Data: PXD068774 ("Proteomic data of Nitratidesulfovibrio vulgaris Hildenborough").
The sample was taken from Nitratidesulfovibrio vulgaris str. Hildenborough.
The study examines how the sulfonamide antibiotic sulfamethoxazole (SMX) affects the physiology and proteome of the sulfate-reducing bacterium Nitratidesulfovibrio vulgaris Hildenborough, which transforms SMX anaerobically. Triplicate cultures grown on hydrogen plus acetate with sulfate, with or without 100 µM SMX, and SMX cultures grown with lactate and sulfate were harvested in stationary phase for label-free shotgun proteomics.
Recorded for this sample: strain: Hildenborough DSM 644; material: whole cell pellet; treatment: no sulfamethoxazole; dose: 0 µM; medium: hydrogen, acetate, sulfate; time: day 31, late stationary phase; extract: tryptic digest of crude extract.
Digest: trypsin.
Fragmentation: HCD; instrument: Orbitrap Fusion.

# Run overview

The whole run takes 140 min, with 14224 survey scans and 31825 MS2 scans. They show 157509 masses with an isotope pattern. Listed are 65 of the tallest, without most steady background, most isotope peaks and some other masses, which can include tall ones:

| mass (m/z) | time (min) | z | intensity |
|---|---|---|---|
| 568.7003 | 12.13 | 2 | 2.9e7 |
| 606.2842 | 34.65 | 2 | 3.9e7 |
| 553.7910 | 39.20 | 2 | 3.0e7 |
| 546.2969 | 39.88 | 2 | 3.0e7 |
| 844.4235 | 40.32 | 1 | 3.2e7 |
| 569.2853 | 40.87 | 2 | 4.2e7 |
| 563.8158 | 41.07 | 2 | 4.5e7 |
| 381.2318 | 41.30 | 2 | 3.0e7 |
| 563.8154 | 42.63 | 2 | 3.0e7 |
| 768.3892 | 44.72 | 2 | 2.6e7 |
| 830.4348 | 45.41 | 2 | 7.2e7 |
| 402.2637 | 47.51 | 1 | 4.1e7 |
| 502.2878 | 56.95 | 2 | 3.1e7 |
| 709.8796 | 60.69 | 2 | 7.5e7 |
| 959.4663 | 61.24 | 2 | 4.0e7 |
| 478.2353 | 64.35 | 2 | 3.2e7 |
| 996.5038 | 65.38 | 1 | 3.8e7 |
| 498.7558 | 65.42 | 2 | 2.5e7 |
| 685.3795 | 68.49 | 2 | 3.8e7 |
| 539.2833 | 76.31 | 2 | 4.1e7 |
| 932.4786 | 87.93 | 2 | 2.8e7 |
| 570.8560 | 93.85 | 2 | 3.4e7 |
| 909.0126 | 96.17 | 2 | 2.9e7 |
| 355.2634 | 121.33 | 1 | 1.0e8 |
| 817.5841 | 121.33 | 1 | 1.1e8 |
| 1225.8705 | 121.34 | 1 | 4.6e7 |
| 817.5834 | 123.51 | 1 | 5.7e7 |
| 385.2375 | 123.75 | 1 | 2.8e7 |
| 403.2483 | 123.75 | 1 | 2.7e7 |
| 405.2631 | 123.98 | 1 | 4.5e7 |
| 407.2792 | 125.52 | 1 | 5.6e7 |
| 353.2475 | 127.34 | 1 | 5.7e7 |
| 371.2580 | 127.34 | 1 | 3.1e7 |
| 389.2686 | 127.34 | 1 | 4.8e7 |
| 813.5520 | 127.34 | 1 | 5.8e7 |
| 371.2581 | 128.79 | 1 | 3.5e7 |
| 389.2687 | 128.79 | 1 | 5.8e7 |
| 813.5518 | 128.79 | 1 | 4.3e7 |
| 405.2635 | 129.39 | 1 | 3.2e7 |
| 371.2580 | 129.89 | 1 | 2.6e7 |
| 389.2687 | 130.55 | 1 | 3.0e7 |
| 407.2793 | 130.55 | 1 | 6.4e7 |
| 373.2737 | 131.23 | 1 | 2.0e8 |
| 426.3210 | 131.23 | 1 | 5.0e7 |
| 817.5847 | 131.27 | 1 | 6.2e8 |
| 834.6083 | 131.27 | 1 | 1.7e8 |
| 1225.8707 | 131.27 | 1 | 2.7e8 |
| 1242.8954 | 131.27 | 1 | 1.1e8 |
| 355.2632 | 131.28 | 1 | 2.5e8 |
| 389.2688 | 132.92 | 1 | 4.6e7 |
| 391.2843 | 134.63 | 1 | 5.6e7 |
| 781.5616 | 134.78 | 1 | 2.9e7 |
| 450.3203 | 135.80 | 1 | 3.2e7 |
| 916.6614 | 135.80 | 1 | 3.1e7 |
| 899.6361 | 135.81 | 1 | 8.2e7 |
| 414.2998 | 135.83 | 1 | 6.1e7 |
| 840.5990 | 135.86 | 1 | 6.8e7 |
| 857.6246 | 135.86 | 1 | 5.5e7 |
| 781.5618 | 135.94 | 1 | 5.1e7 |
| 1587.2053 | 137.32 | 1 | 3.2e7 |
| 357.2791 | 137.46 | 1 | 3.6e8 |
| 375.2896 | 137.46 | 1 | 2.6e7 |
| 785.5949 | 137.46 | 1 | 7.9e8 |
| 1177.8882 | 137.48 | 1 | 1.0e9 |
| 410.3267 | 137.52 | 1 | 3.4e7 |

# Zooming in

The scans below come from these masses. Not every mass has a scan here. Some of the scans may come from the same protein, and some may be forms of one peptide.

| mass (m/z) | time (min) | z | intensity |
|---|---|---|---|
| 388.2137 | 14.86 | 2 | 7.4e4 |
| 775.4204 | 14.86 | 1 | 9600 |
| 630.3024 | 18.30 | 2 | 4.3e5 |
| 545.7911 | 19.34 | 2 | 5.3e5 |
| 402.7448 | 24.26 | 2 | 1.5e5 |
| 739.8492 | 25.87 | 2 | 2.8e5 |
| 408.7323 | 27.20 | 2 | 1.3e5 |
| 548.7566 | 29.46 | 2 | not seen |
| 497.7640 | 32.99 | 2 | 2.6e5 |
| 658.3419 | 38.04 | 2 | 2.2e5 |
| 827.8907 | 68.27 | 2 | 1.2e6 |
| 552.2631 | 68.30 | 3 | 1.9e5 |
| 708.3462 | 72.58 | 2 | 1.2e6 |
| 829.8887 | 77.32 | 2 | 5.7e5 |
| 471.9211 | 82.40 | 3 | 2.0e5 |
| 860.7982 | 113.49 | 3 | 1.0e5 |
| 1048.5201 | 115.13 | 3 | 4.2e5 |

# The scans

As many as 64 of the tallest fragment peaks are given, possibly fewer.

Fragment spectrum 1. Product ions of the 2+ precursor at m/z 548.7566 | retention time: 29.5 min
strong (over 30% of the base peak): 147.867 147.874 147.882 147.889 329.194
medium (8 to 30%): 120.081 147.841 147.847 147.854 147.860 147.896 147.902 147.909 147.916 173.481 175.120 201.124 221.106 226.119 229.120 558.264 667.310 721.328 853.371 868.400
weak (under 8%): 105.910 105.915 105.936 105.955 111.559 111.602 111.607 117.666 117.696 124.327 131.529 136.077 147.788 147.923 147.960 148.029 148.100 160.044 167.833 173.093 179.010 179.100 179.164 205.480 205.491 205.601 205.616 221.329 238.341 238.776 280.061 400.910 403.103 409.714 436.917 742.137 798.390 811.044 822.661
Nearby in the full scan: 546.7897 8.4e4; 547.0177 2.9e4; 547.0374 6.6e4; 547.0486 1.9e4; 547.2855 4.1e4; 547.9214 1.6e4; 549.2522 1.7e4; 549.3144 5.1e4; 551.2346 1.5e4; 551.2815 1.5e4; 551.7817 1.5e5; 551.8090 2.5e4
Ion assignments:
175.120 → y1
329.194 → y3
558.264 → y5
721.328 → y6
868.400 → y7
229.120 → b2
201.124 → a2
120.081 → immonium F
136.077 → immonium Y
Best hit: EVFYNDPGR
Estimated confidence: 75%
From: Methyl-accepting chemotaxis protein (DVU_1869, Q72AX1), if the peptide is right

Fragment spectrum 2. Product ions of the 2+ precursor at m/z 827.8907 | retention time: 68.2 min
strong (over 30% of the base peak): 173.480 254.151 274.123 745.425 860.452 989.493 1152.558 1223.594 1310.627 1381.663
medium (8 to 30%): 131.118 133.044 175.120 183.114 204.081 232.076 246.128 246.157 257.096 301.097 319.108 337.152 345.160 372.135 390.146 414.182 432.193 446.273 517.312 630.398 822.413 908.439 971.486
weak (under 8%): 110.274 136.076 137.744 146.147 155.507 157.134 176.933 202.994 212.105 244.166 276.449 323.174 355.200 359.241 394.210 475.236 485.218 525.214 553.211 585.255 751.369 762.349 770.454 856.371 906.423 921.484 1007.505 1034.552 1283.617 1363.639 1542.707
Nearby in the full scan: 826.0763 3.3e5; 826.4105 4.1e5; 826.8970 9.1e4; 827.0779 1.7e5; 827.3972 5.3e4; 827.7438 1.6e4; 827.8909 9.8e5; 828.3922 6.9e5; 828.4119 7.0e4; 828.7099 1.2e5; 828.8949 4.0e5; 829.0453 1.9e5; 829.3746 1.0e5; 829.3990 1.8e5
Ion assignments:
175.120 → y1
246.157 → y2
359.241 → y3
446.273 → y4
517.312 → y5
630.398 → y6
745.425 → y7
860.452 → y8
989.493 → y9
1152.558 → y10
1223.594 → y11
1310.627 → y12
1381.663 → y13
274.123 → b2
345.160 → b3
432.193 → b4
971.486 → y9-18
762.349 → y14-18^2
414.182 → b4-18
485.218 → b5-18
246.128 → a2
204.081 → internal C(+57.02)A-28
232.076 → internal C(+57.02)A
301.097 → internal C(+57.02)AS-18
319.108 → internal C(+57.02)AS
390.146 → internal C(+57.02)ASA
133.044 → immonium C(cam)
136.076 → immonium Y
Best hit: IC(+57.02)ASAYEDDIASIAR
Estimated confidence: 99%
From: Methyl-accepting chemotaxis protein (DVU_1869, Q72AX1)

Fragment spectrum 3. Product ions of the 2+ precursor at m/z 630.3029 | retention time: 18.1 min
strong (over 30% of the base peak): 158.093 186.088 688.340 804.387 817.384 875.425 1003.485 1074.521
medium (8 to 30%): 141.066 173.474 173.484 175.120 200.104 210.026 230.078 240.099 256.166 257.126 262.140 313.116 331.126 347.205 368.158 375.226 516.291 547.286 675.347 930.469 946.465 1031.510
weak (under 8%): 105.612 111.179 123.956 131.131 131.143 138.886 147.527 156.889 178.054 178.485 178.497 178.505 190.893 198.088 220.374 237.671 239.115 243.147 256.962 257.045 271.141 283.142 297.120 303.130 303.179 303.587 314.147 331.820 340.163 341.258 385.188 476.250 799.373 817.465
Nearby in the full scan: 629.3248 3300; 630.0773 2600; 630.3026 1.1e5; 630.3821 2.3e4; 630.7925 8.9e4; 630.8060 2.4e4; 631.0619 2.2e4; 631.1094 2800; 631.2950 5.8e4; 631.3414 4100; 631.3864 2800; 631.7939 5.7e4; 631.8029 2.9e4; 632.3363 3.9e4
Ion assignments:
175.120 → y1
347.205 → y3
476.250 → y4
547.286 → y5
675.347 → y6
804.387 → y7
875.425 → y8
946.465 → y9
1003.485 → y10
1074.521 → y11
186.088 → b2
257.126 → b3
314.147 → b4
385.188 → b5
239.115 → b3-18
240.099 → b3-17
297.120 → b4-17
368.158 → b5-17
158.093 → a2
200.104 → internal QA
271.141 → internal AAGA
Best hit: NAAGAAEQAETAR
Estimated confidence: 99%
From: Methyl-accepting chemotaxis protein (DVU_1869, Q72AX1)
Probably co-isolated: DNTLEGDNVQR (2+), giving b2 230.078, y2 303.179, b3 331.126, y4 516.291, y6 688.340, y7 817.384, y8 930.469, y9 1031.510

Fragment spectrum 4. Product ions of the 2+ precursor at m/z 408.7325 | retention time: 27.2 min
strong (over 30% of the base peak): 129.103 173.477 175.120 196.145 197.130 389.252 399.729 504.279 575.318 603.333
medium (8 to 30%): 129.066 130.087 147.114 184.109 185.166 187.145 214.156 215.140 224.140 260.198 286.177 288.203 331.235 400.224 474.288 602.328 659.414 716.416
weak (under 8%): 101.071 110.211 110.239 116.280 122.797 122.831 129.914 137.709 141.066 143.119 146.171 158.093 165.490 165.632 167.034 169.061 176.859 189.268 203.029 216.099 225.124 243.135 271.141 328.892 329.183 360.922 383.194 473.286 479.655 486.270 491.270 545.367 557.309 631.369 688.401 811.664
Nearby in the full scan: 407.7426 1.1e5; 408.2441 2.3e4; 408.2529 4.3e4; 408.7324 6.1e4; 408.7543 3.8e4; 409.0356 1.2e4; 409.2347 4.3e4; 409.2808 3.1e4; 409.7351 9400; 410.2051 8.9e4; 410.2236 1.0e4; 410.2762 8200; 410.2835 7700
Ion assignments:
175.120 → y1
288.203 → y2
389.252 → y3
504.279 → y4
575.318 → y5
688.401 → y6
158.093 → y1-17
486.270 → y4-18
557.309 → y5-18
224.140 → b2-18
225.124 → b2-17
101.071 → a1
214.156 → a2
399.729 → prec-18^2
400.224 → prec-17^2
Best hit: QLADTLR
Estimated confidence: 99%
From: Methyl-accepting chemotaxis protein (DVU_1869, Q72AX1)

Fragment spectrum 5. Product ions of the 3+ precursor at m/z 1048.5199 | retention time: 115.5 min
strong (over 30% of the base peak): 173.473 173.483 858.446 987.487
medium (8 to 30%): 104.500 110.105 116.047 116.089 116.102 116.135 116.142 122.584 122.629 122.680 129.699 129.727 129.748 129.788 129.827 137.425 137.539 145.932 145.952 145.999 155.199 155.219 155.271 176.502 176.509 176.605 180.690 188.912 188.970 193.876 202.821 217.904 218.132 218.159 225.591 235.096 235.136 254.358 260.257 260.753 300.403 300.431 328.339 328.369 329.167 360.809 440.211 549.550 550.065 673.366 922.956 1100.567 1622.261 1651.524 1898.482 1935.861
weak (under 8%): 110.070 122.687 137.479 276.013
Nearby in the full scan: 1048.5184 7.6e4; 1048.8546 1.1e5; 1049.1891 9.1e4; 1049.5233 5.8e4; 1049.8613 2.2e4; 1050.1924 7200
Ion assignments:
673.366 → y6
858.446 → y8
987.487 → y9
1100.567 → y10
Best hit: IGEAATQAETVSQNLSEAAATLEGQIDQAAR
Estimated confidence: 60%
From: Methyl-accepting chemotaxis protein (DVU_1869, Q72AX1), if the peptide is right

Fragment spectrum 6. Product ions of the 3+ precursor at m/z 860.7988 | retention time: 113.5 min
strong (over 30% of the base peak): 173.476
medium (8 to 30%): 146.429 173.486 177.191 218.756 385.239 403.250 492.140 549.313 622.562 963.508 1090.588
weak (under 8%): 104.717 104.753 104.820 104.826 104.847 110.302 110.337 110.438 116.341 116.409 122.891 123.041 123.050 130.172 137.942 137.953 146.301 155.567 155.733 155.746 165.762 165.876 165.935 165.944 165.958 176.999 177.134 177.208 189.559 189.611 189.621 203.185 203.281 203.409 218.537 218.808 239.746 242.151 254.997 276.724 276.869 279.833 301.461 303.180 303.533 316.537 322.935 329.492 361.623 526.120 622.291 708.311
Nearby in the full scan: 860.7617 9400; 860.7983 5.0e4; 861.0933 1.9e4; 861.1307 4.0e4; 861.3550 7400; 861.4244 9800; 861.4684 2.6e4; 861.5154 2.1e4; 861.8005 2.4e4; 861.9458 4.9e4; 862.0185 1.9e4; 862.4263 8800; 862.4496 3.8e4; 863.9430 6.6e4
Ion assignments:
303.180 → y2
549.313 → y4
963.508 → y8
1090.588 → b11
Best hit: GIIVAHPDSSLLLSDVSQQAFVQR
Estimated confidence: 60%
From: Methyl-accepting chemotaxis protein (DVU_1869, Q72AX1), if the peptide is right

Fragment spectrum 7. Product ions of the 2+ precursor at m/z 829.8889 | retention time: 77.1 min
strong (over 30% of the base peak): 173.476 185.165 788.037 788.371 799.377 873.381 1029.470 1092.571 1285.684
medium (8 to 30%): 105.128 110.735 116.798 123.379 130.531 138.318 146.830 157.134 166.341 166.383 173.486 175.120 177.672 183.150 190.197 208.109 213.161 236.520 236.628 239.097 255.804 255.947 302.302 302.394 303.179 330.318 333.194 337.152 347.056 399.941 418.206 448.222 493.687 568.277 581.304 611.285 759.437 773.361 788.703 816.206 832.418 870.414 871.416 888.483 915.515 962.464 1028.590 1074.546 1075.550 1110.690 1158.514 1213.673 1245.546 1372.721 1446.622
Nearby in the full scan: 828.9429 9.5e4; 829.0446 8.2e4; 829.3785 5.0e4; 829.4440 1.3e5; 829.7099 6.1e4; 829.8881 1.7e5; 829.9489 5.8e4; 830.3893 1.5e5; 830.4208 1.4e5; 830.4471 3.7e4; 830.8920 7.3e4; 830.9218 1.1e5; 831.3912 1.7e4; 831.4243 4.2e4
Ion assignments:
333.194 → y2
448.222 → y3
611.285 → y4
873.381 → y6
1029.470 → y8
1158.514 → y9
1245.546 → y10
1446.622 → y12
213.161 → b2
185.165 → a2
Best hit: VLSNSEGVFDYDWK
Estimated confidence: 99%
From: Methyl-accepting chemotaxis protein (DVU_1869, Q72AX1)
Probably co-isolated: AITSPLLEDVSIDGAR (2+), giving y1 175.120, y3 303.179, y4 418.206, y8 832.418, y10 1074.546

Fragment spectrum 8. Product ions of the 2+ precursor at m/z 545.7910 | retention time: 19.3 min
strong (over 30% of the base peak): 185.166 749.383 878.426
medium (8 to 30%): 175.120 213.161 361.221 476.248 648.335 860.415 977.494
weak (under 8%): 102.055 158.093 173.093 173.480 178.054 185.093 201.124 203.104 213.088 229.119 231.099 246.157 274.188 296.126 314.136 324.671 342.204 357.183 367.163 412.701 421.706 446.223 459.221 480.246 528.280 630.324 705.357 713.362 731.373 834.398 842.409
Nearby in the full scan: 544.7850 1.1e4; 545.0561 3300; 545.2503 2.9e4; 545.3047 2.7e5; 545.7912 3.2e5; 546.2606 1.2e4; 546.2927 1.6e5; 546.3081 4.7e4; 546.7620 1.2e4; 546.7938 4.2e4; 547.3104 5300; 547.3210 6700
Ion assignments:
175.120 → y1
274.188 → y2
361.221 → y3
476.248 → y4
648.335 → y6
324.671 → y6^2
749.383 → y7
878.426 → y8
977.494 → y9
213.161 → b2
342.204 → b3
158.093 → y1-17
459.221 → y4-17
630.324 → y6-18
731.373 → y7-18
860.415 → y8-18
480.246 → y9-18^2
185.166 → a2
173.093 → internal TA
185.093 → internal TT-18
201.124 → internal VE-28
203.104 → internal TT
213.088 → internal ET-18
229.119 → internal VE
231.099 → internal ET
102.055 → immonium E
Best hit: LVETTADSVR
Estimated confidence: 99%
From: Methyl-accepting chemotaxis protein (DVU_1869, Q72AX1)

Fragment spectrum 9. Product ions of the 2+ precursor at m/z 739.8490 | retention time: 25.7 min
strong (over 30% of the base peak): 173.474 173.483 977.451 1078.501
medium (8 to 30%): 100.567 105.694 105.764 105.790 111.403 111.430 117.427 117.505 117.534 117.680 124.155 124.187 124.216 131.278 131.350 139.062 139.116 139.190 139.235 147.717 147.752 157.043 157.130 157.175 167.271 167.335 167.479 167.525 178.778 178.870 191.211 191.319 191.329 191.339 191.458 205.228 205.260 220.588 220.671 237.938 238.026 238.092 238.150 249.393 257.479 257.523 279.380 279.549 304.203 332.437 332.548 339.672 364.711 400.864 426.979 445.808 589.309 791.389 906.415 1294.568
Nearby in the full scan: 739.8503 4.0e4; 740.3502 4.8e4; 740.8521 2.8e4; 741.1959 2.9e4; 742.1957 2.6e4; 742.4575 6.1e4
Ion assignments:
589.309 → y5
791.389 → y7
906.415 → y8
977.451 → y9
1078.501 → y10
1294.568 → y12
Best hit: IASETADAMQQSAR
Estimated confidence: 90%
From: Methyl-accepting chemotaxis protein (DVU_1869, Q72AX1)

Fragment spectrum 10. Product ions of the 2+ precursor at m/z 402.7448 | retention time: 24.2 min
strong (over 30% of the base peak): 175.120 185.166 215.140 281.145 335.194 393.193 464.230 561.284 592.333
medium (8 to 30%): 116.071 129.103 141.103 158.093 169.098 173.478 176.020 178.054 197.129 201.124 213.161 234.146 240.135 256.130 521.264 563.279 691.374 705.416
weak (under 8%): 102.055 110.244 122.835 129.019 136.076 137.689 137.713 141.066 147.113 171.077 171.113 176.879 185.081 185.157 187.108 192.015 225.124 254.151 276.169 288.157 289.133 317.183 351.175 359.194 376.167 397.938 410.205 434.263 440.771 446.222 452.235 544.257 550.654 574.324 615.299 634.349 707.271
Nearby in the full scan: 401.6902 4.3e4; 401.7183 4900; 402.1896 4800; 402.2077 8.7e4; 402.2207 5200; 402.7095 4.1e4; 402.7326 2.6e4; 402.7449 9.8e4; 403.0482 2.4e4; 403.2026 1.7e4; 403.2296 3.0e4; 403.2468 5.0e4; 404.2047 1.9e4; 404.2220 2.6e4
Ion assignments:
147.113 → y1
234.146 → y2
335.194 → y3
434.263 → y4
592.333 → y6
705.416 → y7
213.161 → b2
129.103 → y1-18
317.183 → y3-18
574.324 → y6-18
288.157 → y6-17^2
185.166 → a2
359.194 → internal ASVT
Best hit: VLASVTSK
Estimated confidence: 99%
From: Methyl-accepting chemotaxis protein (DVU_1869, Q72AX1)

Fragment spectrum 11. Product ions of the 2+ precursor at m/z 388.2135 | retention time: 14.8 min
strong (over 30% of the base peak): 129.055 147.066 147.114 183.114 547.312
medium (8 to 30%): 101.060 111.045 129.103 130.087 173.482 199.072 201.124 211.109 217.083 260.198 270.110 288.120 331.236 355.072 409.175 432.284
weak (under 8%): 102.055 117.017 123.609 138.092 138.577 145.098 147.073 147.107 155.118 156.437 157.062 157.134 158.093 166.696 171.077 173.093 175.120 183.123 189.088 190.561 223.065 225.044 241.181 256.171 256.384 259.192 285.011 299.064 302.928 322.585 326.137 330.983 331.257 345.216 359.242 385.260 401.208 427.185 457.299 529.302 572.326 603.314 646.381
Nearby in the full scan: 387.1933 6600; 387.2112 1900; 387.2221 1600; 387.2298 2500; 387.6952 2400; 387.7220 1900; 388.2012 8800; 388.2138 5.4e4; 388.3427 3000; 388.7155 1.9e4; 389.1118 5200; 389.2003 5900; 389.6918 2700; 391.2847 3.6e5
Ion assignments:
147.114 → y1
260.198 → y2
331.236 → y3
432.284 → y4
547.312 → y5
646.381 → y6
129.103 → y1-18
130.087 → y1-17
529.302 → y5-18
211.109 → b2-18
326.137 → b3-18
427.185 → b4-18
102.055 → a1
201.124 → a2
270.110 → internal DTA-18
288.120 → internal DTA
401.208 → internal DTAI
Best hit: EVDTAIK
Estimated confidence: 99%
From: Methyl-accepting chemotaxis protein (DVU_1869, Q72AX1)

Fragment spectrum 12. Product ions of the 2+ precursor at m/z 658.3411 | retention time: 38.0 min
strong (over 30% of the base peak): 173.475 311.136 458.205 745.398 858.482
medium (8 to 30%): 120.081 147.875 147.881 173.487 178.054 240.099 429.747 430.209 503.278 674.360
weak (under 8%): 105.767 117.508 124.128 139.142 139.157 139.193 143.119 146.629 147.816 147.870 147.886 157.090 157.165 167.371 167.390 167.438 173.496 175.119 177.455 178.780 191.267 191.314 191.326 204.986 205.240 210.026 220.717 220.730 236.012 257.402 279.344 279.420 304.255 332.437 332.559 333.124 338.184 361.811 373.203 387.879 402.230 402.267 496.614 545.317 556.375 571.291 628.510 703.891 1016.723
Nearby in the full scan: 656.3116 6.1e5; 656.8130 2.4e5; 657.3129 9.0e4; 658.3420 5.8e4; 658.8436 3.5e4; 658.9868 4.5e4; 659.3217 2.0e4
Ion assignments:
175.119 → y1
545.317 → y4
674.360 → y5
745.398 → y6
373.203 → y6^2
858.482 → y7
429.747 → y7^2
503.278 → y8^2
240.099 → b2
311.136 → b3
458.205 → b4
571.291 → b5
430.209 → a4
120.081 → immonium F
Best hit: (-17.03)-QQAFIAEQNKR
Estimated confidence: 99%
From: Methyl-accepting chemotaxis protein (DVU_1869, Q72AX1)

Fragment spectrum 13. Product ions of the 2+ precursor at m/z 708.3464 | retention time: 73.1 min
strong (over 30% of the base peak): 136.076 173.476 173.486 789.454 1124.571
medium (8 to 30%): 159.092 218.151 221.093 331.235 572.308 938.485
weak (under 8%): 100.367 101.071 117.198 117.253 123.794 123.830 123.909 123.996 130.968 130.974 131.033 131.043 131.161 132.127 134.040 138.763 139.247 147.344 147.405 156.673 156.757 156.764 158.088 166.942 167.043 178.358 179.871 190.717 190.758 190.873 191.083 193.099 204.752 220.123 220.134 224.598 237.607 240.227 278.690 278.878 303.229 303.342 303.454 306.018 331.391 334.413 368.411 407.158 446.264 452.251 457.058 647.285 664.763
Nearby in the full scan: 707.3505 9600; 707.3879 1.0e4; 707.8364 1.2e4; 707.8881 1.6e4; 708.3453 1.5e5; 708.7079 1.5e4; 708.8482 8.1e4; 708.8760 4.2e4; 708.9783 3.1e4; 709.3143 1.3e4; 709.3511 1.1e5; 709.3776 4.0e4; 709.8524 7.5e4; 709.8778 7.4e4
Ion assignments:
218.151 → y2
446.264 → y4
789.454 → y7
1124.571 → y10
221.093 → b2
407.158 → b4
193.099 → a2
572.308 → internal PFVLD
136.076 → immonium Y
Best hit: YGADGYPFVLDAK
Estimated confidence: 98%
From: Methyl-accepting chemotaxis protein (DVU_1869, Q72AX1)

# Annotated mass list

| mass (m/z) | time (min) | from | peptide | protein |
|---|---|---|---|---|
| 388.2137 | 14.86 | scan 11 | EVDTAIK | Methyl-accepting chemotaxis protein (Q72AX1) |
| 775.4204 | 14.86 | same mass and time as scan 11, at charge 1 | EVDTAIK | Methyl-accepting chemotaxis protein (Q72AX1) |
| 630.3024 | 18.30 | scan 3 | NAAGAAEQAETAR | Methyl-accepting chemotaxis protein (Q72AX1) |
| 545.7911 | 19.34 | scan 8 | LVETTADSVR | Methyl-accepting chemotaxis protein (Q72AX1) |
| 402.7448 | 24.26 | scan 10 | VLASVTSK | Methyl-accepting chemotaxis protein (Q72AX1) |
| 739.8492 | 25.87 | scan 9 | IASETADAMQQSAR | Methyl-accepting chemotaxis protein (Q72AX1) |
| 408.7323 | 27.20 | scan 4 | QLADTLR | Methyl-accepting chemotaxis protein (Q72AX1) |
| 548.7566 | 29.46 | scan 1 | EVFYNDPGR (uncertain) | Methyl-accepting chemotaxis protein (Q72AX1), if the peptide is right |
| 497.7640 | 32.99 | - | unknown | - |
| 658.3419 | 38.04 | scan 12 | (-17.03)-QQAFIAEQNKR | Methyl-accepting chemotaxis protein (Q72AX1) |
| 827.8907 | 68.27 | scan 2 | IC(+57.02)ASAYEDDIASIAR | Methyl-accepting chemotaxis protein (Q72AX1) |
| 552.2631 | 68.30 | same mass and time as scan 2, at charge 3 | IC(+57.02)ASAYEDDIASIAR | Methyl-accepting chemotaxis protein (Q72AX1) |
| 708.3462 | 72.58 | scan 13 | YGADGYPFVLDAK | Methyl-accepting chemotaxis protein (Q72AX1) |
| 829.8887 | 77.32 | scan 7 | VLSNSEGVFDYDWK | Methyl-accepting chemotaxis protein (Q72AX1) |
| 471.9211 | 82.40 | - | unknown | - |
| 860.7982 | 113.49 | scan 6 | GIIVAHPDSSLLLSDVSQQAFVQR (uncertain) | Methyl-accepting chemotaxis protein (Q72AX1), if the peptide is right |
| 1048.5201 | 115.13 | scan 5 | IGEAATQAETVSQNLSEAAATLEGQIDQAAR (uncertain) | Methyl-accepting chemotaxis protein (Q72AX1), if the peptide is right |

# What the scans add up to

- Scans 2, 3, 4, 7, 8, 9, 10, 11, 12 and 13: 10 peptides of Methyl-accepting chemotaxis protein (DVU_1869, Q72AX1). These scans cover residues 198-210, 235-248, 253-260, 266-280, 477-487, 547-559, 581-587, 655-661, 701-710 and 736-749 of its 771 residues. Scans 1, 5 and 6 may belong here too.